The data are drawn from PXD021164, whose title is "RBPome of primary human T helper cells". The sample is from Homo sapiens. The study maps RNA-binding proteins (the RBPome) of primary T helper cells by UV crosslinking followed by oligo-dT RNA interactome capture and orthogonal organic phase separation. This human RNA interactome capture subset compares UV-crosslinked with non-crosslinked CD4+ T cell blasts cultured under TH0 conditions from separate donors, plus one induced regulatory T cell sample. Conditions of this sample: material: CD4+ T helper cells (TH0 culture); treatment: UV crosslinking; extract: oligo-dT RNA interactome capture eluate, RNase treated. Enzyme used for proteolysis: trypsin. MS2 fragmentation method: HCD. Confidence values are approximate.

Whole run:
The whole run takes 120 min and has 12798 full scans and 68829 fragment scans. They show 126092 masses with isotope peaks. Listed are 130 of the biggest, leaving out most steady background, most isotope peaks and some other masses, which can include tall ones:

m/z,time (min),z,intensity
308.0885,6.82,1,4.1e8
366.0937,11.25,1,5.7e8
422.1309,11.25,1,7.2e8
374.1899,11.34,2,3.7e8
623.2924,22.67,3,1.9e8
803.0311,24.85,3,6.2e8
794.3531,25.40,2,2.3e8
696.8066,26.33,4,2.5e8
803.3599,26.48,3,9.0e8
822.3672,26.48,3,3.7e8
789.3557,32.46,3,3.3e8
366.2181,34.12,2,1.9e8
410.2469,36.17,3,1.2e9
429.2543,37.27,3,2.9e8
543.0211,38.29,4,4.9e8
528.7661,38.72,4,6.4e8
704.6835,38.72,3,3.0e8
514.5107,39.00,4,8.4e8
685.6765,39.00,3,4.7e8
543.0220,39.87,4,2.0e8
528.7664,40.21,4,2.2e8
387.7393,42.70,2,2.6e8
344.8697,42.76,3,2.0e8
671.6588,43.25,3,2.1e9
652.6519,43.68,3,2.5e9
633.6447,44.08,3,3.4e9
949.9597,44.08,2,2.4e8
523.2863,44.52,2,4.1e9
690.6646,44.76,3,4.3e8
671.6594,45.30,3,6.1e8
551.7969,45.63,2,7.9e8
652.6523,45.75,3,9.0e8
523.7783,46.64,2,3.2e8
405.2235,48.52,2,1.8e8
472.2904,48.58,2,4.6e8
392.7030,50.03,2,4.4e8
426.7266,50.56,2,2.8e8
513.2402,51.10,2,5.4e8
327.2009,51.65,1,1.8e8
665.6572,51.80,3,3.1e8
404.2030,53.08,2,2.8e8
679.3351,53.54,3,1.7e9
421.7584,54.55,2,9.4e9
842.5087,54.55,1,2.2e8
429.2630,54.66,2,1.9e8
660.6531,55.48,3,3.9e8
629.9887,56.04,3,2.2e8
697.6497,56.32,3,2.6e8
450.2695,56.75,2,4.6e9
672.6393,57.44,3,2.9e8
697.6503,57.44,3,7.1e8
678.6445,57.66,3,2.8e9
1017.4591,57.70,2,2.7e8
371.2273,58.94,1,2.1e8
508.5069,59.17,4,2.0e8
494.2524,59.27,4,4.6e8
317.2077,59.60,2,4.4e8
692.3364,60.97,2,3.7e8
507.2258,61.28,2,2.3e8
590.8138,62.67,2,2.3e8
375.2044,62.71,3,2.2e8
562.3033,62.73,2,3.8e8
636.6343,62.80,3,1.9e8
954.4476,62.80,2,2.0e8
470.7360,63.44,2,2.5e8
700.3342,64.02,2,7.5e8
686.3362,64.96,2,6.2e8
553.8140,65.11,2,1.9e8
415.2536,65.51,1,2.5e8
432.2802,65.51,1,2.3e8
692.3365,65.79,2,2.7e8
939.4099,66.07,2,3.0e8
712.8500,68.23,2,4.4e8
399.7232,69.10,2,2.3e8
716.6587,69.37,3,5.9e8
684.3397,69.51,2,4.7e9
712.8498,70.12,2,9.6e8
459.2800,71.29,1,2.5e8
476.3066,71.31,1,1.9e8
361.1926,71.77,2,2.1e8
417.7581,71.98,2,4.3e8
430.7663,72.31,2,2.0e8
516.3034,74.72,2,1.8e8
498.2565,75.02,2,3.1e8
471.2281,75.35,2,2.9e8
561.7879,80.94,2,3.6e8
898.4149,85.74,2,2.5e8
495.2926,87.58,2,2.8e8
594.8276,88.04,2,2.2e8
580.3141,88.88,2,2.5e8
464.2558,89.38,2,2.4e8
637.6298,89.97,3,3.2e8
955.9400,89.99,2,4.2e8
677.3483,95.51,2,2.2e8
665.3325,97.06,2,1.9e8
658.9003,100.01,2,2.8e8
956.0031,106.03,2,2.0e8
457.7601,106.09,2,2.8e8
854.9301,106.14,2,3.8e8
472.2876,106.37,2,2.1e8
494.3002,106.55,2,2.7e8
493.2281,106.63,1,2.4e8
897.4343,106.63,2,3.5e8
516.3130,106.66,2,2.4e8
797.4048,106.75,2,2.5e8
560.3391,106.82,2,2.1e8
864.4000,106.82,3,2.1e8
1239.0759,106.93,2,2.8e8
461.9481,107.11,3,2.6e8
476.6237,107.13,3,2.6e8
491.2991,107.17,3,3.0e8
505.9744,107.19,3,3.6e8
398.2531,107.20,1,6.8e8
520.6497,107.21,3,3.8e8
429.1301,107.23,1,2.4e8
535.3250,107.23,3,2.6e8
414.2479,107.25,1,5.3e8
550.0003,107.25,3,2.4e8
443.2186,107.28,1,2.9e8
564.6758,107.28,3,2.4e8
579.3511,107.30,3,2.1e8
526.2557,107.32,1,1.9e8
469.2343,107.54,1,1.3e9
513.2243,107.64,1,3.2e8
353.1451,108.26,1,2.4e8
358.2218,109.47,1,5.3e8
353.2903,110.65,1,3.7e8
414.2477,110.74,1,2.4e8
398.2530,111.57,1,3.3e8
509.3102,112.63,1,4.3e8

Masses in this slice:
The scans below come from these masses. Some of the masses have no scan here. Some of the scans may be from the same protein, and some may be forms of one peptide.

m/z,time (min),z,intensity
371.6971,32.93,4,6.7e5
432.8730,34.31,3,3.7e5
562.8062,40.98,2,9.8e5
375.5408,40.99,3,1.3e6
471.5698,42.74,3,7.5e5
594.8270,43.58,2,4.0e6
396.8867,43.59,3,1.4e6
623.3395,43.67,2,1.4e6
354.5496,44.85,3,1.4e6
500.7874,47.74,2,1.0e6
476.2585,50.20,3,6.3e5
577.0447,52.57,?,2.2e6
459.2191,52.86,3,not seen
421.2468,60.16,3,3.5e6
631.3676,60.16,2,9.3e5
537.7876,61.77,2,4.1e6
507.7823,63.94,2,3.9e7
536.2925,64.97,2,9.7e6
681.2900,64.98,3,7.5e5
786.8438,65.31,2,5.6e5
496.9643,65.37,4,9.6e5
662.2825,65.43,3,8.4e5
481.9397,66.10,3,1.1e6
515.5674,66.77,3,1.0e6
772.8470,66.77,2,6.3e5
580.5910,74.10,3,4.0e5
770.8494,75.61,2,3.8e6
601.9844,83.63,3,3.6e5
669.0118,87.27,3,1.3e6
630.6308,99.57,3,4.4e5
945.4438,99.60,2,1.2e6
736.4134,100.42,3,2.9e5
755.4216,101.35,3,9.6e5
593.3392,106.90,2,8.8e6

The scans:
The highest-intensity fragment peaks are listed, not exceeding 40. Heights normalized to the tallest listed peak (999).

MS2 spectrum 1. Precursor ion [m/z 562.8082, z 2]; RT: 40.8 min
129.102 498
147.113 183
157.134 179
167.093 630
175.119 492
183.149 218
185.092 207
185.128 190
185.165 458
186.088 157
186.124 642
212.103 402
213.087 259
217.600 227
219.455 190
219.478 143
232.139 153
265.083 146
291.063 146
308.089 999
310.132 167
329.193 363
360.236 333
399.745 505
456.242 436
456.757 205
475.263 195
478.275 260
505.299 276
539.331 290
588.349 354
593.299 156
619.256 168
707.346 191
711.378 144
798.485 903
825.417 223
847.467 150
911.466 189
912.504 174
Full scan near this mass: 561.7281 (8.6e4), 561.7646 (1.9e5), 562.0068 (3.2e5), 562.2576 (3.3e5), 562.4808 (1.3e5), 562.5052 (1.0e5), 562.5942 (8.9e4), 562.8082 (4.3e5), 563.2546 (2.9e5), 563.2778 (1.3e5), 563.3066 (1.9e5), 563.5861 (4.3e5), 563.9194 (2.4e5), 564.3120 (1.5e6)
Assigned peaks:
| m/z | ion |
|---|---|
| 147.11 | y_1+ +K |
| 360.24 | y_3+ +GR |
| 475.26 | y_4+ +D |
| 588.35 | y_5+ +I |
| 798.49 | y_7+ +PI |
| 399.75 | y_7++ |
| 505.30 | y_9++ +PN |
| 213.09 | b_2+ +DP |
| 129.10 | y_1-H2O+ |
| 185.09 | a_2+ |
Possible identities:
* DPNPIIDGRK 99%
Source protein: RNA-binding protein 38 (RBM38, Q9H0Z9) (or a close relative)

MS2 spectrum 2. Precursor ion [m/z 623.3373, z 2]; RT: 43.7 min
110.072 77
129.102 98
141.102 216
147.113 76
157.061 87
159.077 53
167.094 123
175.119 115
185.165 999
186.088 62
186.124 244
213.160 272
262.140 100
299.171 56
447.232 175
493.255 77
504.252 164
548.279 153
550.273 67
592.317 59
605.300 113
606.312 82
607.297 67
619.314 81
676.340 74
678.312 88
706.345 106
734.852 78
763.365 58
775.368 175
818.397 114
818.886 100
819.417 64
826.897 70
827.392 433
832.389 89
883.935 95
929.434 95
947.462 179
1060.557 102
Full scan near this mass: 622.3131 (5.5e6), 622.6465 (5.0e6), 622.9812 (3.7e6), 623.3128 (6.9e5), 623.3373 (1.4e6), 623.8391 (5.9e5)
Assigned peaks:
| m/z | ion |
|---|---|
| 147.11 | y_1+ +K |
| 262.14 | y_2+ +D |
| 947.46 | y_8+ |
| 1060.56 | y_9+ +I |
| 186.12 | b_1+ +[Carbamidomethyl]-K |
| 129.10 | y_1-H2O+ |
Possible identities:
* [Carbamidomethyl]-KIENSELLDK 30%
* K[Carbamidomethyl]IENSELLDK 10%
* something else 60%
Same sequence; the site is what is uncertain.
Source protein: Zinc finger CCCH-type antiviral protein 1 (ZC3HAV1, Q7Z2W4), if the peptide is right

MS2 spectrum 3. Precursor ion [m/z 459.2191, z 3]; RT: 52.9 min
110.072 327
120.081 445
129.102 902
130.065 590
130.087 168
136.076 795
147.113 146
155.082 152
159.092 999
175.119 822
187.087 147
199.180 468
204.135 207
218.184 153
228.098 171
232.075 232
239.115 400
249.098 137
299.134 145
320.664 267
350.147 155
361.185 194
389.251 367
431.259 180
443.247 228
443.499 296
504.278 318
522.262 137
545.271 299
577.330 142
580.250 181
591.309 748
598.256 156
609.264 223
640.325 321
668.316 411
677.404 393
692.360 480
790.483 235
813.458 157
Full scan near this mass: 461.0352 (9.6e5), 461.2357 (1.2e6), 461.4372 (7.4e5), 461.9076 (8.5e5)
Assigned peaks:
| m/z | ion |
|---|---|
| 175.12 | y_1+ +R |
| 389.25 | y_3+ +TL |
| 504.28 | y_4+ +D |
| 591.31 | y_5+ +S |
| 239.12 | b_2+ +TH |
| 598.26 | b_6+ |
| 580.25 | b_6-H2O+ |
| 110.07 | imm(H) |
| 159.09 | imm(W) |
Possible identities:
* THNSASWSDTLR picked at isotope +1 90%
Source protein: Granzyme A (GZMA, P12544)

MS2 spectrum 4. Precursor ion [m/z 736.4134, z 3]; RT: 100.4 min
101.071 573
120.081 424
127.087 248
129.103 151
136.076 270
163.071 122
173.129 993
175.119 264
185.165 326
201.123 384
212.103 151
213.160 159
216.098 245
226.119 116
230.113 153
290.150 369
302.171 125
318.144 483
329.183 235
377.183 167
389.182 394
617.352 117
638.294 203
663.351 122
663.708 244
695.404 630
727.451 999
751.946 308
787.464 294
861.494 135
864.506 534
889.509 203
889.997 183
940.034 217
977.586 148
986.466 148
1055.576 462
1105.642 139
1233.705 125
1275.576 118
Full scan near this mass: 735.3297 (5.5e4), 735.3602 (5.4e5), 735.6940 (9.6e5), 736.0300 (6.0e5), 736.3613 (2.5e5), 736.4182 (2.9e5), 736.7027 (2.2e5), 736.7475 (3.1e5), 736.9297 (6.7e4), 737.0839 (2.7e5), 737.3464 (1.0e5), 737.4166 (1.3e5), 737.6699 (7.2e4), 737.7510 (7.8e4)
Assigned peaks:
| m/z | ion |
|---|---|
| 175.12 | y_1+ +R |
| 727.45 | y_6+ |
| 864.51 | y_7+ +H |
| 977.59 | y_8+ +L |
| 1105.64 | y_9+ +Q |
| 1233.71 | y_10+ +Q |
| 617.35 | y_10++ |
| 695.40 | y_12++ +GV |
| 751.95 | y_13++ +I |
| 787.46 | y_14++ +A |
| 889.51 | y_16++ +GF |
| 940.03 | y_17++ +T |
| 201.12 | b_2+ +SL |
| 329.18 | b_3+ +Q |
| 173.13 | a_2+ |
| 212.10 | QT-H2O internal |
| 230.11 | QT internal |
| 377.18 | TGFA internal |
| 101.07 | imm(Q) |
| 120.08 | imm(F) |
Possible identities:
* SLQTGFAIGVQQLHPTLIQR 99%
Source protein: RNA-binding protein 38 (RBM38, Q9H0Z9)

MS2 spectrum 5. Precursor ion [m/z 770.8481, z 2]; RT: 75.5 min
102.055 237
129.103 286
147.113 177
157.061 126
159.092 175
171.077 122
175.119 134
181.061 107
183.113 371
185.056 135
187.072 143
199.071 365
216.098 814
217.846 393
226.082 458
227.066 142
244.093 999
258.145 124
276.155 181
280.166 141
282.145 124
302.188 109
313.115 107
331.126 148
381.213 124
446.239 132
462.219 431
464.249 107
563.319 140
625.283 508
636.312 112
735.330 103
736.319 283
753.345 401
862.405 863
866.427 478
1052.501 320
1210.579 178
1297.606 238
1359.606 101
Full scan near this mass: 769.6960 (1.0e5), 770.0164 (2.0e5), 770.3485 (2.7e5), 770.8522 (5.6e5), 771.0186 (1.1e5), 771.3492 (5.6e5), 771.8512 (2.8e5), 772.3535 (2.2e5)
Assigned peaks:
| m/z | ion |
|---|---|
| 147.11 | y_1+ +K |
| 276.16 | y_2+ +E |
| 462.22 | y_4+ +GE |
| 625.28 | y_5+ +Y |
| 753.35 | y_6+ +Q |
| 866.43 | y_7+ +I |
| 1052.50 | y_8+ +W |
| 1210.58 | y_10+ +GT |
| 1297.61 | y_11+ +S |
| 244.09 | b_2+ +NE |
| 331.13 | b_3+ +S |
| 129.10 | y_1-H2O+ |
| 258.15 | y_2-H2O+ |
| 735.33 | y_6-H2O+ |
| 736.32 | y_6-NH3+ |
| 226.08 | b_2-H2O+ |
| 227.07 | b_2-NH3+ |
| 313.12 | b_3-H2O+ |
| 216.10 | a_2+ |
| 187.07 | GE internal |
| 102.06 | imm(E) |
| 159.09 | imm(W) |
Possible identities:
* NESGTWIQYGEEK 99%
Source protein: Zinc finger CCCH-type antiviral protein 1 (ZC3HAV1, Q7Z2W4)

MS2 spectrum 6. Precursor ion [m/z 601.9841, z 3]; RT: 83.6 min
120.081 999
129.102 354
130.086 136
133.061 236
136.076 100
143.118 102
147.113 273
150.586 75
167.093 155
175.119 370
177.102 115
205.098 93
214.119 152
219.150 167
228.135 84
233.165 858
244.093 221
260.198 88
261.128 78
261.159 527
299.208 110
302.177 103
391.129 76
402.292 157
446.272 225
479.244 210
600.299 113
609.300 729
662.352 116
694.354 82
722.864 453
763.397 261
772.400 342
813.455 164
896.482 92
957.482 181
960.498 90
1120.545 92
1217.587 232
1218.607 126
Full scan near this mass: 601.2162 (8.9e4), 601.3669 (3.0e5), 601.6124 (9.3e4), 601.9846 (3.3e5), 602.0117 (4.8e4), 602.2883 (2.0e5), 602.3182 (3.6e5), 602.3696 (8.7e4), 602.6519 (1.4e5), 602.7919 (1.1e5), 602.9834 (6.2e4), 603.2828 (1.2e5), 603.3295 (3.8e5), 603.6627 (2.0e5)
Assigned peaks:
| m/z | ion |
|---|---|
| 175.12 | y_1+ +R |
| 446.27 | y_4+ +ASL |
| 662.35 | y_6+ +TD |
| 763.40 | y_7+ +T |
| 957.48 | y_8+ +H[Carbamidomethyl] |
| 479.24 | y_8++ |
| 1120.55 | y_9+ +Y |
| 1217.59 | y_10+ +P |
| 609.30 | y_10++ |
| 694.35 | y_12++ +GL |
| 722.86 | y_13++ +G |
| 772.40 | y_14++ +V |
| 261.16 | b_2+ +IF |
| 600.30 | y_10-H2O++ |
| 233.17 | a_2+ |
| 214.12 | VGG internal |
| 228.14 | GGL internal |
| 120.08 | imm(F) |
| 136.08 | imm(Y) |
Possible identities:
* IFVGGLPYH[Carbamidomethyl]TTDASLR 75%
* something else 25%
Source protein: RNA-binding protein 38 (RBM38, Q9H0Z9) (or a close relative), if the peptide is right

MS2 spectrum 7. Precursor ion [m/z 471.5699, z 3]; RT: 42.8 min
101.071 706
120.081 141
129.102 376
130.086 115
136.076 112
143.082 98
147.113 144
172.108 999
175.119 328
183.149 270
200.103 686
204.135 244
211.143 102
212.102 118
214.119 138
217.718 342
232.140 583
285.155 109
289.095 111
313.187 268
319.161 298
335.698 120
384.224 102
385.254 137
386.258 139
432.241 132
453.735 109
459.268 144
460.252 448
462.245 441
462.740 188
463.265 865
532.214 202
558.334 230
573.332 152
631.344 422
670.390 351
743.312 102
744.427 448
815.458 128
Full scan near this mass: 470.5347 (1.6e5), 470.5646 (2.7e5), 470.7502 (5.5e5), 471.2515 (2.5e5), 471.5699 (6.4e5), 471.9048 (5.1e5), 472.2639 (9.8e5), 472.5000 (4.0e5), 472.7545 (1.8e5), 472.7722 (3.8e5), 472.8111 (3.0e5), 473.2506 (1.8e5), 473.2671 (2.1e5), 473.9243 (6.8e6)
Assigned peaks:
| m/z | ion |
|---|---|
| 175.12 | y_1+ +R |
| 232.14 | y_2+ +G |
| 460.25 | y_4+ +ID |
| 573.33 | y_5+ +I |
| 670.39 | y_6+ +P |
| 335.70 | y_6++ |
| 289.10 | b_2+ +[Carbamidomethyl]-AC[Carbamidomethyl] |
| 532.21 | b_4+ +KD |
| 743.31 | b_6+ +PN |
| 432.24 | y_8-H2O++ |
| 101.07 | a_1+ |
Possible identities:
* [Carbamidomethyl]-AC[Carbamidomethyl]KDPNPIIDGR 85%
* something else 15%
Source protein: RNA-binding protein 38 (RBM38, Q9H0Z9) (or a close relative)

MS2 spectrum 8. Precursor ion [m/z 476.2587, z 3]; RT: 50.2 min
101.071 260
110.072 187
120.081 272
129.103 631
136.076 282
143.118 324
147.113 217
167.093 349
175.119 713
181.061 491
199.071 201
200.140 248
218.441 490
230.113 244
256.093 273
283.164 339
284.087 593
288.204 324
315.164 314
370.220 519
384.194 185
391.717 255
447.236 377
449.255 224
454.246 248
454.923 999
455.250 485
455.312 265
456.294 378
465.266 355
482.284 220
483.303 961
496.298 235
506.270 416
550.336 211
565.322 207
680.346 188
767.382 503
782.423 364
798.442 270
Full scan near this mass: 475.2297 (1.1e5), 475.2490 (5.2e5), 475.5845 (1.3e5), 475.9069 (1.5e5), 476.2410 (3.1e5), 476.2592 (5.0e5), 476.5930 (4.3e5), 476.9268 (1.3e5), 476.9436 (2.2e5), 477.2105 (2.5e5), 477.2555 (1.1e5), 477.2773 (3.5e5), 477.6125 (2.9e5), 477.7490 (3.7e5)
Assigned peaks:
| m/z | ion |
|---|---|
| 175.12 | y_1+ +R |
| 288.20 | y_2+ +L |
| 482.28 | y_3+ +H[Carbamidomethyl] |
| 315.16 | y_4++ +M[Oxidation] |
| 370.22 | b_3+ +RVN |
| 483.30 | b_4+ +I |
| 798.44 | b_7+ +LSD |
| 565.32 | y_4-CH4SO+ |
| 283.16 | y_4-CH4SO++ |
| 680.35 | y_5-CH4SO+ |
| 767.38 | y_6-CH4SO+ |
| 120.08 | b_2-NH3++ |
| 455.31 | a_4+ |
| 454.92 | precursor-CH4SO+++ |
| 110.07 | imm(H) |
Possible identities:
* RVNILSDM[Oxidation]H[Carbamidomethyl]LR 90%
Source protein: RNA-binding protein FXR1 (FXR1, P51114)

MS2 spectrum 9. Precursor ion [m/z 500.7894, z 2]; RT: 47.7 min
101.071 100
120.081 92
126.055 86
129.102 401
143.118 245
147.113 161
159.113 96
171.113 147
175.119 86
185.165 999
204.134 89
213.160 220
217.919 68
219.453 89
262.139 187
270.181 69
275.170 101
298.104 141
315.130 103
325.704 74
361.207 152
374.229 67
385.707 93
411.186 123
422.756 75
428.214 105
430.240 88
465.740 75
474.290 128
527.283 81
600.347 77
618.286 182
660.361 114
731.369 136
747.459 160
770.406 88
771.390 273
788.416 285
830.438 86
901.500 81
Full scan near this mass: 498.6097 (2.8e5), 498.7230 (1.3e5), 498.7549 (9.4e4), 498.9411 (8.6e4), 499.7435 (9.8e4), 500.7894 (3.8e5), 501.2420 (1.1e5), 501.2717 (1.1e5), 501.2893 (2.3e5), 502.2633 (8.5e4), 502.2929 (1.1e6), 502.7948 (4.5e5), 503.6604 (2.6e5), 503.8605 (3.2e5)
Assigned peaks:
| m/z | ion |
|---|---|
| 147.11 | y_1+ +K |
| 262.14 | y_2+ +D |
| 361.21 | y_3+ +V |
| 474.29 | y_4+ +I |
| 660.36 | y_5+ +E[Carbamidomethyl] |
| 788.42 | y_6+ +Q |
| 901.50 | y_7+ +I |
| 213.16 | b_2+ +VI |
| 527.28 | b_4+ +QE[Carbamidomethyl] |
| 129.10 | y_1-H2O+ |
| 770.41 | y_6-H2O+ |
| 771.39 | y_6-NH3+ |
| 385.71 | y_6-H2O++ |
| 185.17 | a_2+ |
| 315.13 | QE[Carbamidomethyl] internal |
| 428.21 | IQE[Carbamidomethyl] internal |
| 101.07 | imm(Q) |
Possible identities:
* VIQE[Carbamidomethyl]IVDK 90%
Source protein: RNA-binding protein FXR1 (FXR1, P51114) (or a close relative)

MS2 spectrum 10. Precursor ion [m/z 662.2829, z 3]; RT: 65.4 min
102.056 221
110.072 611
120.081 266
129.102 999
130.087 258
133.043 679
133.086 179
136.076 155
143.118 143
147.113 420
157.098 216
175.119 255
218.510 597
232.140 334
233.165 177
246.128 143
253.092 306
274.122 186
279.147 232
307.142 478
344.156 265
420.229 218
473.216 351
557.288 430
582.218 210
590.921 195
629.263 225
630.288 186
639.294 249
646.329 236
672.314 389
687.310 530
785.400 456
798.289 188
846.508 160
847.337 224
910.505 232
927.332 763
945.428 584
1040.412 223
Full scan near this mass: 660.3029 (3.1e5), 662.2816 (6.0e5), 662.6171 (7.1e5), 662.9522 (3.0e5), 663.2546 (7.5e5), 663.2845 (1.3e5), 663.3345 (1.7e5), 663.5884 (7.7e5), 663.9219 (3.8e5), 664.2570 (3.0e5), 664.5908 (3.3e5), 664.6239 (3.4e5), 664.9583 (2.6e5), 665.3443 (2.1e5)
Assigned peaks:
| m/z | ion |
|---|---|
| 147.11 | y_1+ +K |
| 307.14 | y_2+ +C[Carbamidomethyl] |
| 420.23 | y_3+ +L |
| 557.29 | y_4+ +H |
| 279.15 | y_4++ |
| 672.31 | y_5+ +D |
| 785.40 | y_6+ +L |
| 945.43 | y_7+ +C[Carbamidomethyl] |
| 473.22 | y_7++ |
| 590.92 | y_14+++ |
| 629.26 | y_15+++ +D |
| 582.22 | b_5+ |
| 798.29 | b_7+ +SE |
| 927.33 | b_8+ +E |
| 1040.41 | b_9+ +I |
| 129.10 | y_1-H2O+ |
| 130.09 | y_1-NH3+ |
| 246.13 | IC[Carbamidomethyl]-CO internal |
| 253.09 | DH internal |
| 274.12 | IC[Carbamidomethyl] internal |
| 102.06 | imm(E) |
| 110.07 | imm(H) |
| 133.04 | imm(C(cam)) |
Possible identities:
* VDDHDSEEIC[Carbamidomethyl]LDHLC[Carbamidomethyl]K 99%
Source protein: Zinc finger CCCH-type antiviral protein 1 (ZC3HAV1, Q7Z2W4)

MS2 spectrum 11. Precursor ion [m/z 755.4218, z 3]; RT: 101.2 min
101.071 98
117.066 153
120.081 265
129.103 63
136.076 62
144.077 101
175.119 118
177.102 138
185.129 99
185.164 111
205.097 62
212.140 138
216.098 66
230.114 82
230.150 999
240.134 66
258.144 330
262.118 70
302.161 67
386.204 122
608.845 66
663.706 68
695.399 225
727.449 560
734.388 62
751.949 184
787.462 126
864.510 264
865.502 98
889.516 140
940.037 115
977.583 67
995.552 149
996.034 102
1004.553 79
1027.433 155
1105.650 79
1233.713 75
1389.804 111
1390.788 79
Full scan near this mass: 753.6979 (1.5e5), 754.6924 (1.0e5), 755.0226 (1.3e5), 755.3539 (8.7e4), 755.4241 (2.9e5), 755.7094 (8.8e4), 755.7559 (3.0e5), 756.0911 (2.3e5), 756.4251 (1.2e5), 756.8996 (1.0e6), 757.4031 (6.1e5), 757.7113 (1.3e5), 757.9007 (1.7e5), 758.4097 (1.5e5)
Compared with scan 4, the neutral mass is about 57.03 Da heavier. The peaks in common include scan 4's y_8+, y_9+, y_10+, y_12++, y_13++, y_14++, y_16++ and y_17++. Shifted by that mass: scan 4's b_2+ to 258.14, b_3+ to 386.20.
Assigned peaks:
| m/z | ion |
|---|---|
| 175.12 | y_1+ +R |
| 727.45 | y_6+ |
| 864.51 | y_7+ +H |
| 977.58 | y_8+ +L |
| 1105.65 | y_9+ +Q |
| 1233.71 | y_10+ +Q |
| 1389.80 | y_12+ +GV |
| 695.40 | y_12++ |
| 751.95 | y_13++ +I |
| 787.46 | y_14++ +A |
| 889.52 | y_16++ +GF |
| 940.04 | y_17++ +T |
| 258.14 | b_2+ +[Carbamidomethyl]-SL |
| 386.20 | b_3+ +Q |
| 608.85 | y_10-NH3++ |
| 995.55 | y_18-NH3++ |
| 240.13 | b_2-H2O+ |
| 117.07 | a_1+ |
| 230.15 | a_2+ |
| 177.10 | GF-CO internal |
| 185.13 | AI internal |
| 205.10 | GF internal |
| 230.11 | QT internal |
| 101.07 | imm(Q) |
| 120.08 | imm(F) |
Possible identities:
* [Carbamidomethyl]-SLQTGFAIGVQQLHPTLIQR 75%
* something else 25%
Source protein: RNA-binding protein 38 (RBM38, Q9H0Z9), if the peptide is right

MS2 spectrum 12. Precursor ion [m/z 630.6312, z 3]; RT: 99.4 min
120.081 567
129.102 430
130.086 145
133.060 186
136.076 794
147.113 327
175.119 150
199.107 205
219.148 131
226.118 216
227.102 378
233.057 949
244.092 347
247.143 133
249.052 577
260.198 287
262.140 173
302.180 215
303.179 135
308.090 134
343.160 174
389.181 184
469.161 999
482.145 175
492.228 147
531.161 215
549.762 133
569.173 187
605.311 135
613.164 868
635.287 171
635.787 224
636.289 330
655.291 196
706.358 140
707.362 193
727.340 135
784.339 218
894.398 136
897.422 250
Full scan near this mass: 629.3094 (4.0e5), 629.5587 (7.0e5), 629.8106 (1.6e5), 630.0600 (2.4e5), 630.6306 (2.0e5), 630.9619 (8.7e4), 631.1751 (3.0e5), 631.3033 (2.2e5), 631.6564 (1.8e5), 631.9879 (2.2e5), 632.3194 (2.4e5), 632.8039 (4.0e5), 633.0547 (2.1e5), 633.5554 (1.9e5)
Assigned peaks:
| m/z | ion |
|---|---|
| 147.11 | y_1+ +K |
| 262.14 | y_2+ +D |
| 492.23 | y_4+ +TE |
| 655.29 | y_5+ +Y |
| 784.34 | y_6+ +E |
| 897.42 | y_7+ +I |
| 244.09 | b_2+ +DQ |
| 343.16 | b_3+ +V |
| 894.40 | b_7+ |
| 129.10 | y_1-H2O+ |
| 130.09 | y_1-NH3+ |
| 635.79 | y_10-NH3++ |
| 389.18 | YPQ internal |
| 136.08 | imm(Y) |
| 636.29 | y_10-NH3++ isotope |
Possible identities:
* DQVYPQYVIEYTEDK 99%
Source protein: Zinc finger CCCH-type antiviral protein 1 (ZC3HAV1, Q7Z2W4)

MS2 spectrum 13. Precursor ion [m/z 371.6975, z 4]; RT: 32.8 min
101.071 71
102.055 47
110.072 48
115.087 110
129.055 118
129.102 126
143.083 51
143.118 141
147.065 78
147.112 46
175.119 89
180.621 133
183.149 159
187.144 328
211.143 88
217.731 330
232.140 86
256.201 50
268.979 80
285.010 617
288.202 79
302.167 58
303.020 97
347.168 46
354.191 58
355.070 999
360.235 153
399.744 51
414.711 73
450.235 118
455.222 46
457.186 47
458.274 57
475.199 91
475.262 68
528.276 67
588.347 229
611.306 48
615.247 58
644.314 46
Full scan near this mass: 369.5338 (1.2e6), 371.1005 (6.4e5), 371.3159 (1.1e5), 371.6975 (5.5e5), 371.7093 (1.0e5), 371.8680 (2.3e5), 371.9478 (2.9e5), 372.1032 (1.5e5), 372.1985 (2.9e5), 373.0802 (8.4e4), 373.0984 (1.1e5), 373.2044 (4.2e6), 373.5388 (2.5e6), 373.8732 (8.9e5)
Against scan 1, this peptide measures about 359.16 Da heavier. Shared peaks include that scan's y_1+, y_3+, y_4+, y_5+ and y_7++.
Assigned peaks:
| m/z | ion |
|---|---|
| 147.11 | y_1+ +K |
| 360.24 | y_3+ +GR |
| 180.62 | y_3++ |
| 475.26 | y_4+ +D |
| 588.35 | y_5+ +I |
| 399.74 | y_7++ +PI |
| 475.20 | b_4+ |
| 129.10 | y_1-H2O+ |
| 457.19 | b_4-H2O+ |
Possible identities:
* AC[Carbamidomethyl]KDPNPIIDGRK 99%
Source protein: RNA-binding protein 38 (RBM38, Q9H0Z9) (or a close relative)

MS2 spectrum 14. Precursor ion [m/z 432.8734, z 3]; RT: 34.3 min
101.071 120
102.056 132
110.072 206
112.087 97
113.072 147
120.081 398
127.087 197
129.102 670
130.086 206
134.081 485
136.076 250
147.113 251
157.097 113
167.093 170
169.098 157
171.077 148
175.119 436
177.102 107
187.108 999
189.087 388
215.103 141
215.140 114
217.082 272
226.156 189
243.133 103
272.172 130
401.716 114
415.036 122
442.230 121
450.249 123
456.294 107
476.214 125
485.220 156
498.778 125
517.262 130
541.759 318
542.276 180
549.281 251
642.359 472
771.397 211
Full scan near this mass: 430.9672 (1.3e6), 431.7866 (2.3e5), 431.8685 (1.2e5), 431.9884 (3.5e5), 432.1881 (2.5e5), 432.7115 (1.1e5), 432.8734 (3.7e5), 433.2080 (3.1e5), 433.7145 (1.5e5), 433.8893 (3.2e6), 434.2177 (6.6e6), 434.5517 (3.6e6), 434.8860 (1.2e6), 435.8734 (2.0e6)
Assigned peaks:
| m/z | ion |
|---|---|
| 147.11 | y_1+ +K |
| 517.26 | y_5+ |
| 485.22 | y_8++ +EEH[Carbamidomethyl] |
| 541.76 | y_9++ +I |
| 215.10 | b_2+ +DV |
| 129.10 | y_1-H2O+ |
| 130.09 | y_1-NH3+ |
| 442.23 | y_4-H2O+ |
| 476.21 | y_8-H2O++ |
| 187.11 | a_2+ |
| 102.06 | imm(E) |
| 110.07 | imm(H) |
Possible identities:
* DVIEEH[Carbamidomethyl]GPSEK 45%
* DVIE[Carbamidomethyl]EHGPSEK 15%
* DVIEE[Carbamidomethyl]HGPSEK 15%
* something else 25%
Same sequence; the site is what is uncertain.
Source protein: RNA-binding protein FXR1 (FXR1, P51114), if the peptide is right

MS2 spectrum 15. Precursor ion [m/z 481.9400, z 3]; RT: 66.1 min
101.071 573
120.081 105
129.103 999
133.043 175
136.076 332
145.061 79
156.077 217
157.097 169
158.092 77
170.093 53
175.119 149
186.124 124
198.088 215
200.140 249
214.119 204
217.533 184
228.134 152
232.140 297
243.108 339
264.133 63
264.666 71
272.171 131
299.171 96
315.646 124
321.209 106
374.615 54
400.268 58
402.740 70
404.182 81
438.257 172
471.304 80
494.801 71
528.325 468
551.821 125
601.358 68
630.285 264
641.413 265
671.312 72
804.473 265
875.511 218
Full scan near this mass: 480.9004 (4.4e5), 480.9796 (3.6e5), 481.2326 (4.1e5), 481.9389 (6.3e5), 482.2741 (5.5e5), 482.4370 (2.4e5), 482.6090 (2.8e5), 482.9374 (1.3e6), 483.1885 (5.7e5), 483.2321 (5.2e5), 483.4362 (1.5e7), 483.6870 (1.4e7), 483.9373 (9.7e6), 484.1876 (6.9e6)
Assigned peaks:
| m/z | ion |
|---|---|
| 175.12 | y_1+ +R |
| 272.17 | y_2+ +P |
| 400.27 | y_3+ +K |
| 471.30 | y_4+ +A |
| 528.33 | y_5+ +G |
| 264.67 | y_5++ |
| 641.41 | y_6+ +L |
| 321.21 | y_6++ |
| 804.47 | y_7+ +Y |
| 402.74 | y_7++ |
| 875.51 | y_8+ +A |
| 438.26 | y_8++ |
| 494.80 | y_9++ +L |
| 551.82 | y_10++ +N |
| 601.36 | y_11++ +V |
| 243.11 | b_2+ +[Carbamidomethyl]-AN |
| 158.09 | y_1-NH3+ |
| 101.07 | a_1+ |
| 186.12 | NV-CO internal |
| 200.14 | AK internal |
| 214.12 | NV internal |
| 228.13 | NL internal |
| 299.17 | NLA internal |
| 136.08 | imm(Y) |
Possible identities:
* [Carbamidomethyl]-ANVNLAYLGAKPR 70%
* something else 30%
Source protein: RNA-binding protein 38 (RBM38, Q9H0Z9) (or a close relative), if the peptide is right

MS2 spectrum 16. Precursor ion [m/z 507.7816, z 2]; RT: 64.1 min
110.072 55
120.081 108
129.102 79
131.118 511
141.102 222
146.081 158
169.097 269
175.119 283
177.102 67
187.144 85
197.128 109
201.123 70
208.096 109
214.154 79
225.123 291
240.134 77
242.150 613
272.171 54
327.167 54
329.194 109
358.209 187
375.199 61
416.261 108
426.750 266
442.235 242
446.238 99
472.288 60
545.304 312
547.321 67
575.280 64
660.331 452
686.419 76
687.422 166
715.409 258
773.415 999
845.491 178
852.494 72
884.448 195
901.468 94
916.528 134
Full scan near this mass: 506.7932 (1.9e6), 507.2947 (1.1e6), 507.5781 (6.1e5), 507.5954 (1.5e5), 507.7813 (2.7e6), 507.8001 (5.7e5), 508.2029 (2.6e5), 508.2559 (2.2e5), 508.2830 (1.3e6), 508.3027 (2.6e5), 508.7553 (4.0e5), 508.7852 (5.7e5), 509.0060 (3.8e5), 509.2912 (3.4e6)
Assigned peaks:
| m/z | ion |
|---|---|
| 175.12 | y_1+ +R |
| 416.26 | y_3+ +QL |
| 545.30 | y_4+ +E |
| 660.33 | y_5+ +D |
| 773.42 | y_6+ +I |
| 901.47 | y_7+ +Q |
| 242.15 | b_2+ +LQ |
| 884.45 | y_7-NH3+ |
| 442.24 | y_7-H2O++ |
| 225.12 | b_2-NH3+ |
| 214.15 | a_2+ |
Possible identities:
* LQIDEQLR 99%
Source protein: RNA-binding protein FXR1 (FXR1, P51114) (or a close relative)

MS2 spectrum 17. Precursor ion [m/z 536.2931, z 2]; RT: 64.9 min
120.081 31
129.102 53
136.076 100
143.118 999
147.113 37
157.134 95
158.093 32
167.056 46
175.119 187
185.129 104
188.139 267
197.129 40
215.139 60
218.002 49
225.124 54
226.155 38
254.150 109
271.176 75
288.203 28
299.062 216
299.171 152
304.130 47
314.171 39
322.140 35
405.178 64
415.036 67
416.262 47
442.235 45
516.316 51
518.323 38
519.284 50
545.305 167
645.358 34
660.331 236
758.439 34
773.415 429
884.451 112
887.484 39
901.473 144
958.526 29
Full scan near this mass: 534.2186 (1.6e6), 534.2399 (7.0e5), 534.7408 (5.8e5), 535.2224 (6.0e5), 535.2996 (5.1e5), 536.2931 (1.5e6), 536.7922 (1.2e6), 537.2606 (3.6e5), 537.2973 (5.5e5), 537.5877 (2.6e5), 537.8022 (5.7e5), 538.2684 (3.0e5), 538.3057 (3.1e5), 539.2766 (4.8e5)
Relative to scan 16, this peptide measures about 57.02 Da heavier. Shared peaks include that scan's y_1+, y_3+, y_4+, y_5+, y_6+ and y_7+. Moved by the same mass: scan 16's b_2+ to 299.17.
Assigned peaks:
| m/z | ion |
|---|---|
| 175.12 | y_1+ +R |
| 288.20 | y_2+ +L |
| 416.26 | y_3+ +Q |
| 545.31 | y_4+ +E |
| 660.33 | y_5+ +D |
| 773.42 | y_6+ +I |
| 901.47 | y_7+ +Q |
| 299.17 | b_2+ +[Carbamidomethyl]-LQ |
| 158.09 | y_1-NH3+ |
| 884.45 | y_7-NH3+ |
| 442.24 | y_7-H2O++ |
| 143.12 | a_1+ |
| 271.18 | a_2+ |
Possible identities:
* [Carbamidomethyl]-LQIDEQLR 90%
Source protein: RNA-binding protein FXR1 (FXR1, P51114) (or a close relative)

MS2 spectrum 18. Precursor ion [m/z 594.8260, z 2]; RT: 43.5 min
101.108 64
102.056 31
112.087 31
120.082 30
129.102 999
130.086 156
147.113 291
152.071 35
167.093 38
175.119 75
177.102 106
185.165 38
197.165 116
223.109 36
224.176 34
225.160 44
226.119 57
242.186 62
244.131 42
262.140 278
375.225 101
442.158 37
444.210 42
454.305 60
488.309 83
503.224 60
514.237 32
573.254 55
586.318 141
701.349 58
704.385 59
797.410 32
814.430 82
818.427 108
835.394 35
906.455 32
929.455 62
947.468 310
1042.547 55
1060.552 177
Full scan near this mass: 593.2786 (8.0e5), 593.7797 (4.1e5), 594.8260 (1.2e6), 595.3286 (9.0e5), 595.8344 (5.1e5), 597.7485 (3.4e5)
Assigned peaks:
| m/z | ion |
|---|---|
| 147.11 | y_1+ +K |
| 262.14 | y_2+ +D |
| 375.23 | y_3+ +L |
| 488.31 | y_4+ +L |
| 704.39 | y_6+ +SE |
| 818.43 | y_7+ +N |
| 947.47 | y_8+ +E |
| 1060.55 | y_9+ +I |
| 242.19 | b_2+ +KI |
| 701.35 | b_6+ |
| 814.43 | b_7+ +L |
| 1042.55 | b_9+ +LD |
| 129.10 | y_1-H2O+ |
| 130.09 | y_1-NH3+ |
| 244.13 | y_2-H2O+ |
| 929.46 | y_8-H2O+ |
| 224.18 | b_2-H2O+ |
| 225.16 | b_2-NH3+ |
| 797.41 | b_7-NH3+ |
| 101.11 | a_1+ |
| 586.32 | precursor-NH3++ |
| 444.21 | IENS internal |
| 102.06 | imm(E) |
Possible identities:
* KIENSELLDK 99%
Source protein: Zinc finger CCCH-type antiviral protein 1 (ZC3HAV1, Q7Z2W4)

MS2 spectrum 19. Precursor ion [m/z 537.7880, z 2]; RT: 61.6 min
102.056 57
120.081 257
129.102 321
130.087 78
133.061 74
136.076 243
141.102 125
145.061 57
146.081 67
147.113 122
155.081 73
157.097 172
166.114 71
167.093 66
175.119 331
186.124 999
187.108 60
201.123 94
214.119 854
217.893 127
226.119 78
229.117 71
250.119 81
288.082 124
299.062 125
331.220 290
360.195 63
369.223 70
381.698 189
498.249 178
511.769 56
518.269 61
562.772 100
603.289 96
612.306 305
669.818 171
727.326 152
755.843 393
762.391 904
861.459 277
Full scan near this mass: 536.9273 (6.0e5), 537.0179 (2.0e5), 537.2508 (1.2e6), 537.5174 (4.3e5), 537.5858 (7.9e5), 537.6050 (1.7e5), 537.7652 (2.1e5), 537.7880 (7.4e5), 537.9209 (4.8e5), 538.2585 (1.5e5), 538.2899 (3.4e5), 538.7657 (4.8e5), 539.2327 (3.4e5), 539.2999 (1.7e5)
Assigned peaks:
| m/z | ion |
|---|---|
| 175.12 | y_1+ +R |
| 518.27 | y_5+ |
| 762.39 | y_7+ +PF |
| 381.70 | y_7++ |
| 861.46 | y_8+ +V |
| 214.12 | b_2+ +[Carbamidomethyl]-GV |
| 186.12 | a_2+ |
| 145.06 | GS internal |
| 120.08 | imm(F) |
Possible identities:
* [Carbamidomethyl]-GVVPFQAGSR 35%
* something else 65%
Source protein: Zinc finger CCCH-type antiviral protein 1 (ZC3HAV1, Q7Z2W4), if the peptide is right

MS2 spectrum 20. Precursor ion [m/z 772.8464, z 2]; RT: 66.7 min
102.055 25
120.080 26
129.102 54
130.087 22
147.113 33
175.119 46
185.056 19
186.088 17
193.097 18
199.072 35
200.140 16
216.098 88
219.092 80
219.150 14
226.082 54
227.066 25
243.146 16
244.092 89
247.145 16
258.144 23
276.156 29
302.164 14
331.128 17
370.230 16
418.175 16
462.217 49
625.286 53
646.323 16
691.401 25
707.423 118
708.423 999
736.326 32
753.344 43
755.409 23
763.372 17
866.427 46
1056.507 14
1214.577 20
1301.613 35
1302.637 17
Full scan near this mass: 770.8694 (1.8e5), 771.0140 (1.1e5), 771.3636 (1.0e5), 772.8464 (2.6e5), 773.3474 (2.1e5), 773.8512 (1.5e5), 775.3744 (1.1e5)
Against scan 5, the neutral mass is about 4.00 Da heavier. The peaks in common include scan 5's b_2+, b_3+, y_1+, y_2+, y_4+, y_5+, y_6+ and y_7+. Shifted by that mass: that scan's y_8+ to 1056.51, y_10+ to 1214.58, y_11+ to 1301.61.
Assigned peaks:
| m/z | ion |
|---|---|
| 147.11 | y_1+ +K |
| 276.16 | y_2+ +E |
| 462.22 | y_4+ +GE |
| 625.29 | y_5+ +Y |
| 753.34 | y_6+ +Q |
| 866.43 | y_7+ +I |
| 1056.51 | y_8+ +W[Trp->Kynurenin] |
| 1214.58 | y_10+ +GT |
| 1301.61 | y_11+ +S |
| 244.09 | b_2+ +NE |
| 331.13 | b_3+ +S |
| 129.10 | y_1-H2O+ |
| 130.09 | y_1-NH3+ |
| 258.14 | y_2-H2O+ |
| 736.33 | y_6-NH3+ |
| 226.08 | b_2-H2O+ |
| 227.07 | b_2-NH3+ |
| 216.10 | a_2+ |
| 102.06 | imm(E) |
Possible identities:
* NESGTW[Trp->Kynurenin]IQYGEEK 90%
Source protein: Zinc finger CCCH-type antiviral protein 1 (ZC3HAV1, Q7Z2W4)

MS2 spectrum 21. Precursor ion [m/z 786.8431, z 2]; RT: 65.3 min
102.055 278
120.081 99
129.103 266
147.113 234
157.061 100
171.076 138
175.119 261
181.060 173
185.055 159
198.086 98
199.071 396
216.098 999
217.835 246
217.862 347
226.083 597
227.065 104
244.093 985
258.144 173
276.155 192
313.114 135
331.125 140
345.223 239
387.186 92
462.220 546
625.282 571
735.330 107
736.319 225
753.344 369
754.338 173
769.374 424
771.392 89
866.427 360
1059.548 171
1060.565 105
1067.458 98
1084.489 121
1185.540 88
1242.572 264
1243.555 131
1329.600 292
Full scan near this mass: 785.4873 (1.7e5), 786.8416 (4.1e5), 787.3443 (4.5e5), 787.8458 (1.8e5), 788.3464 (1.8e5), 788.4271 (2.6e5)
Against scan 5, the neutral mass is about 31.99 Da heavier. Recurring here: scan 5's b_2+, b_3+, y_1+, y_2+, y_4+, y_5+, y_6+ and y_7+. Moved by the same mass: scan 5's y_8+ to 1084.49, y_10+ to 1242.57, y_11+ to 1329.60.
Assigned peaks:
| m/z | ion |
|---|---|
| 147.11 | y_1+ +K |
| 276.16 | y_2+ +E |
| 462.22 | y_4+ +GE |
| 625.28 | y_5+ +Y |
| 753.34 | y_6+ +Q |
| 866.43 | y_7+ +I |
| 1084.49 | y_8+ +W[Dioxidation] |
| 1185.54 | y_9+ +T |
| 1242.57 | y_10+ +G |
| 1329.60 | y_11+ +S |
| 244.09 | b_2+ +NE |
| 331.13 | b_3+ +S |
| 129.10 | y_1-H2O+ |
| 258.14 | y_2-H2O+ |
| 387.19 | y_3-H2O+ |
| 735.33 | y_6-H2O+ |
| 736.32 | y_6-NH3+ |
| 1067.46 | y_8-NH3+ |
| 226.08 | b_2-H2O+ |
| 227.07 | b_2-NH3+ |
| 313.11 | b_3-H2O+ |
| 216.10 | a_2+ |
| 102.06 | imm(E) |
Possible identities:
* NESGTW[Dioxidation]IQYGEEK 90%
Source protein: Zinc finger CCCH-type antiviral protein 1 (ZC3HAV1, Q7Z2W4)

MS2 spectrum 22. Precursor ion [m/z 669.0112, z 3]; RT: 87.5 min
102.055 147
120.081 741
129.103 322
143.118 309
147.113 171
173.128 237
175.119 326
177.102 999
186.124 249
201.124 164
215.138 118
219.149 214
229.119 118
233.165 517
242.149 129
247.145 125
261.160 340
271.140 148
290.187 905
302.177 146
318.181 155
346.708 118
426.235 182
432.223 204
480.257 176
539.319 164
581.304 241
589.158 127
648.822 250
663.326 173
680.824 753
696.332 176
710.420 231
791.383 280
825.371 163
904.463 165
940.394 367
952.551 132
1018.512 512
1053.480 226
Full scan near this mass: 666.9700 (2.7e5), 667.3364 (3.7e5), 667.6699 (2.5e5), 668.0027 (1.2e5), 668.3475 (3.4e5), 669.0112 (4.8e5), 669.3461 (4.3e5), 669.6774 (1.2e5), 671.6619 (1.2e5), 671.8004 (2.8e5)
Assigned peaks:
| m/z | ion |
|---|---|
| 175.12 | y_1+ +R |
| 480.26 | y_4+ +GTF |
| 581.30 | y_5+ +T |
| 696.33 | y_6+ +D |
| 825.37 | y_7+ +E |
| 940.39 | y_8+ +D |
| 1053.48 | y_9+ +L |
| 186.12 | b_1+ +[Carbamidomethyl]-K |
| 710.42 | b_7+ |
| 952.55 | b_9+ +IE |
| 261.16 | b_5-NH3++ |
| 346.71 | b_7-H2O++ |
| 426.24 | PGVTA internal |
| 539.32 | PGVTAI internal |
| 102.06 | imm(E) |
| 120.08 | imm(F) |
Possible identities:
* [Carbamidomethyl]-KVPGVTAIELDEDTGTFR 55%
* K[Carbamidomethyl]VPGVTAIELDEDTGTFR 15%
* something else 30%
Same sequence; the site is what is uncertain.
Source protein: RNA-binding protein FXR1 (FXR1, P51114), if the peptide is right

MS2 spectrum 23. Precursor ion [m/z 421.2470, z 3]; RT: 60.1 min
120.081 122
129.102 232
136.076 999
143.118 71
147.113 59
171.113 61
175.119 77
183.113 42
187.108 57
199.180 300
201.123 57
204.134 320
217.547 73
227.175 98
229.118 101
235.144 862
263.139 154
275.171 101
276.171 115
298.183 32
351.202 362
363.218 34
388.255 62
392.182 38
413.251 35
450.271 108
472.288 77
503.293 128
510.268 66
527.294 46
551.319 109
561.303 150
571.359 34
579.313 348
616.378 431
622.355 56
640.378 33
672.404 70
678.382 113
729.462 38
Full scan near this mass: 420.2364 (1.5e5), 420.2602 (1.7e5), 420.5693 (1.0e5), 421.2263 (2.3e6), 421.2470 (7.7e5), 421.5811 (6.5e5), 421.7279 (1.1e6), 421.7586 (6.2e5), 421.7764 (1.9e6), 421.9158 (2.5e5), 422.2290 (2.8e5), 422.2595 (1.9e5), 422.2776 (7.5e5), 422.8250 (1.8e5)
Assigned peaks:
| m/z | ion |
|---|---|
| 147.11 | y_1+ +K |
| 275.17 | y_3+ +GA |
| 388.26 | y_4+ +L |
| 551.32 | y_5+ +Y |
| 622.36 | y_6+ +A |
| 413.25 | b_4+ |
| 527.29 | b_5+ +N |
| 640.38 | b_6+ +L |
| 129.10 | y_1-H2O+ |
| 201.12 | y_2-NH3+ |
| 183.11 | b_2-NH3+ |
| 510.27 | b_5-NH3+ |
| 136.08 | imm(Y) |
Possible identities:
* KANVNLAYLGAK 95%
Source protein: RNA-binding protein 38 (RBM38, Q9H0Z9) (or a close relative)

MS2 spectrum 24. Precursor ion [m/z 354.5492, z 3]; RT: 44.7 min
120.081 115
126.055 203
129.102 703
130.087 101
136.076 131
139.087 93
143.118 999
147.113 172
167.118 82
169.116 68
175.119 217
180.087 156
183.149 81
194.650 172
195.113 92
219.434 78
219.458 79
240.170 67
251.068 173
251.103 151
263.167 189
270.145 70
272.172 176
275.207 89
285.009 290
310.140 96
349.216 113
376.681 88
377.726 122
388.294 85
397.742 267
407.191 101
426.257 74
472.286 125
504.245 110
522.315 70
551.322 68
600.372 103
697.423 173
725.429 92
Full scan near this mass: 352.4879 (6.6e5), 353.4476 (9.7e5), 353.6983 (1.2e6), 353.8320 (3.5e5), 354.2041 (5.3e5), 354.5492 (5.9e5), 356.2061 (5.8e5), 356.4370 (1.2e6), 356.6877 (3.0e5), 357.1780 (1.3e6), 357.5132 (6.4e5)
Assigned peaks: no assignments
Possible identities: none found

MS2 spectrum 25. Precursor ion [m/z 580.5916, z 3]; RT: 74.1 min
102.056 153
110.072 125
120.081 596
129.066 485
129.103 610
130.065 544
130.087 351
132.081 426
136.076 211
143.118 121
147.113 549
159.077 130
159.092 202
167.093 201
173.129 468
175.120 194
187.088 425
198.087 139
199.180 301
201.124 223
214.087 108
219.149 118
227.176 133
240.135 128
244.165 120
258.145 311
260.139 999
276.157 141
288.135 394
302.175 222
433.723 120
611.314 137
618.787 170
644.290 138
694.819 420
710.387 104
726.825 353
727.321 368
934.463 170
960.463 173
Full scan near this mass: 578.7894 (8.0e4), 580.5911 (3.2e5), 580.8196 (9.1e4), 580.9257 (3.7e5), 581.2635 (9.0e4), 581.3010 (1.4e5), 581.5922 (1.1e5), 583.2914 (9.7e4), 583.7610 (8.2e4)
Assigned peaks:
| m/z | ion |
|---|---|
| 147.11 | y_1+ +K |
| 276.16 | y_2+ +E |
| 960.46 | y_7+ |
| 618.79 | y_9++ +FE |
| 726.83 | y_11++ +TD |
| 288.14 | b_2+ +TW |
| 129.10 | y_1-H2O+ |
| 130.09 | y_1-NH3+ |
| 258.15 | y_2-H2O+ |
| 260.14 | a_2+ |
| 102.06 | imm(E) |
| 110.07 | imm(H) |
| 120.08 | imm(F) |
| 159.09 | imm(W) |
| 727.32 | y_11++ isotope |
Possible identities:
* TWTDFEH[Carbamidomethyl]M[Oxidation]ETIEK 25%
* TWTDFEHM[Oxidation]E[Carbamidomethyl]TIEK 10%
* something else 65%
Same sequence; the site is what is uncertain.
Source protein: Zinc finger CCCH-type antiviral protein 1 (ZC3HAV1, Q7Z2W4), if the peptide is right

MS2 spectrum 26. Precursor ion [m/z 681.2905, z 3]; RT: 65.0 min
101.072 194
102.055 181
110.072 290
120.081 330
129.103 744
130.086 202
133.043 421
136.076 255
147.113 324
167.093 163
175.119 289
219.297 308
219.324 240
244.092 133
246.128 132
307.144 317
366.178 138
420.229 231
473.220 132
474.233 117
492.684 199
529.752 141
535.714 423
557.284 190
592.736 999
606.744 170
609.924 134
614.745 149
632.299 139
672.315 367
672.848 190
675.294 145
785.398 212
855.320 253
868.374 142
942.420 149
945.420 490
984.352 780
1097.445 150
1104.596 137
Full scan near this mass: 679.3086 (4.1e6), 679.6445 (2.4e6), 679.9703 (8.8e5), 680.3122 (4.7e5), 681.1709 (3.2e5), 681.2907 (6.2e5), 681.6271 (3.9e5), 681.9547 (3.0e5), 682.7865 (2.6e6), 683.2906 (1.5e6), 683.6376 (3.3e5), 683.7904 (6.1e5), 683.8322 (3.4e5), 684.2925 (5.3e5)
Assigned peaks:
| m/z | ion |
|---|---|
| 147.11 | y_1+ +K |
| 307.14 | y_2+ +C[Carbamidomethyl] |
| 420.23 | y_3+ +L |
| 557.28 | y_4+ +H |
| 672.32 | y_5+ +D |
| 785.40 | y_6+ +L |
| 945.42 | y_7+ +C[Carbamidomethyl] |
| 473.22 | y_7++ |
| 529.75 | y_8++ +I |
| 609.92 | y_14+++ |
| 855.32 | b_7+ |
| 984.35 | b_8+ +E |
| 492.68 | b_8++ |
| 1097.45 | b_9+ +I |
| 868.37 | b_14++ |
| 129.10 | y_1-H2O+ |
| 130.09 | y_1-NH3+ |
| 675.29 | precursor-H2O+++ |
| 366.18 | LDH internal |
| 102.06 | imm(E) |
| 110.07 | imm(H) |
| 133.04 | imm(C(cam)) |
Possible identities:
* VDDH[Carbamidomethyl]DSEEIC[Carbamidomethyl]LDHLC[Carbamidomethyl]K 25%
* [Carbamidomethyl]-VDDHDSEEIC[Carbamidomethyl]LDHLC[Carbamidomethyl]K 10%
* VDDHDSE[Carbamidomethyl]EIC[Carbamidomethyl]LDHLC[Carbamidomethyl]K 10%
* VD[Carbamidomethyl]DHDSEEIC[Carbamidomethyl]LDHLC[Carbamidomethyl]K 5%
* something else 50%
Same sequence; the site is what is uncertain.
Source protein: Zinc finger CCCH-type antiviral protein 1 (ZC3HAV1, Q7Z2W4), if the peptide is right

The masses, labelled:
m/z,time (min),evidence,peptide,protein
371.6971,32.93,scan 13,AC[Carbamidomethyl]KDPNPIIDGRK,RBM38 (or a close relative)
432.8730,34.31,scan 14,DVIEEH[Carbamidomethyl]GPSEK (only a guess),"FXR1, if the peptide is right"
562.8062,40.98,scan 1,DPNPIIDGRK,RBM38 (or a close relative)
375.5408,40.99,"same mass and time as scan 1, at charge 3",DPNPIIDGRK,RBM38 (or a close relative)
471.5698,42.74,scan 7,[Carbamidomethyl]-AC[Carbamidomethyl]KDPNPIIDGR,RBM38 (or a close relative)
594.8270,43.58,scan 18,KIENSELLDK,ZC3HAV1
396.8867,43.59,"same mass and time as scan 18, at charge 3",KIENSELLDK,ZC3HAV1
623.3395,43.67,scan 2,[Carbamidomethyl]-KIENSELLDK (only a guess),"ZC3HAV1, if the peptide is right"
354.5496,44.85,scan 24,unknown,-
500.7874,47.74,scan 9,VIQE[Carbamidomethyl]IVDK,FXR1 (or a close relative)
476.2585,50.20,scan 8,RVNILSDM[Oxidation]H[Carbamidomethyl]LR,FXR1
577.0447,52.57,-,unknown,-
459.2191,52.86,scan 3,THNSASWSDTLR picked at isotope +1,GZMA
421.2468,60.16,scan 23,KANVNLAYLGAK,RBM38 (or a close relative)
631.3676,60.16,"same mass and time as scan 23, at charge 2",KANVNLAYLGAK,RBM38 (or a close relative)
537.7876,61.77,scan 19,[Carbamidomethyl]-GVVPFQAGSR (only a guess),"ZC3HAV1, if the peptide is right"
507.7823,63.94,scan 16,LQIDEQLR,FXR1 (or a close relative)
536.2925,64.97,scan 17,[Carbamidomethyl]-LQIDEQLR,FXR1 (or a close relative)
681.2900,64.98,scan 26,VDDH[Carbamidomethyl]DSEEIC[Carbamidomethyl]LDHLC[Carbamidomethyl]K (only a guess),"ZC3HAV1, if the peptide is right"
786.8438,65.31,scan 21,NESGTW[Dioxidation]IQYGEEK,ZC3HAV1
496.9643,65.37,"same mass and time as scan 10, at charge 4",VDDHDSEEIC[Carbamidomethyl]LDHLC[Carbamidomethyl]K,ZC3HAV1
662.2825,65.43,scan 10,VDDHDSEEIC[Carbamidomethyl]LDHLC[Carbamidomethyl]K,ZC3HAV1
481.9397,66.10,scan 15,[Carbamidomethyl]-ANVNLAYLGAKPR (uncertain),"RBM38 (or a close relative), if the peptide is right"
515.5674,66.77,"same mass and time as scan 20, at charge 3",NESGTW[Trp->Kynurenin]IQYGEEK,ZC3HAV1
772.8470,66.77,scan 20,NESGTW[Trp->Kynurenin]IQYGEEK,ZC3HAV1
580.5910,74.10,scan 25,TWTDFEH[Carbamidomethyl]M[Oxidation]ETIEK (only a guess),"ZC3HAV1, if the peptide is right"
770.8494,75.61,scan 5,NESGTWIQYGEEK,ZC3HAV1
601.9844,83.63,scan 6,IFVGGLPYH[Carbamidomethyl]TTDASLR (uncertain),"RBM38 (or a close relative), if the peptide is right"
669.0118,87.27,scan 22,[Carbamidomethyl]-KVPGVTAIELDEDTGTFR (uncertain),"FXR1, if the peptide is right"
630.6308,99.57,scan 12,DQVYPQYVIEYTEDK,ZC3HAV1
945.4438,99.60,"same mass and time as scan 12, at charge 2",DQVYPQYVIEYTEDK,ZC3HAV1
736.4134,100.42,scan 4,SLQTGFAIGVQQLHPTLIQR,RBM38
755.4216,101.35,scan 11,[Carbamidomethyl]-SLQTGFAIGVQQLHPTLIQR (uncertain),"RBM38, if the peptide is right"
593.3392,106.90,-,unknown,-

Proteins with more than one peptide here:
- Scans 1, 4, 7, 13 and 23: 5 peptides of RNA-binding protein 38 (RBM38, Q9H0Z9). These scans cover residues 91-114 and 117-136 of its 239 residues. 4 of the peptides could also come from a close relative. Scans 6, 11 and 15 may belong here too.
- Scans 5, 10, 12, 18, 20 and 21: 4 peptides of Zinc finger CCCH-type antiviral protein 1 (ZC3HAV1, Q7Z2W4). These scans cover residues 504-519, 613-625, 761-770 and 883-897 of its 902 residues. Scans 2, 19, 25 and 26 may belong here too.
- Scans 8, 9, 16 and 17: 3 peptides of RNA-binding protein FXR1 (FXR1, P51114). These scans cover residues 180-190, 303-310 and 369-376 of its 621 residues. 2 of the peptides could also come from a close relative. Scans 14 and 22 may belong here too.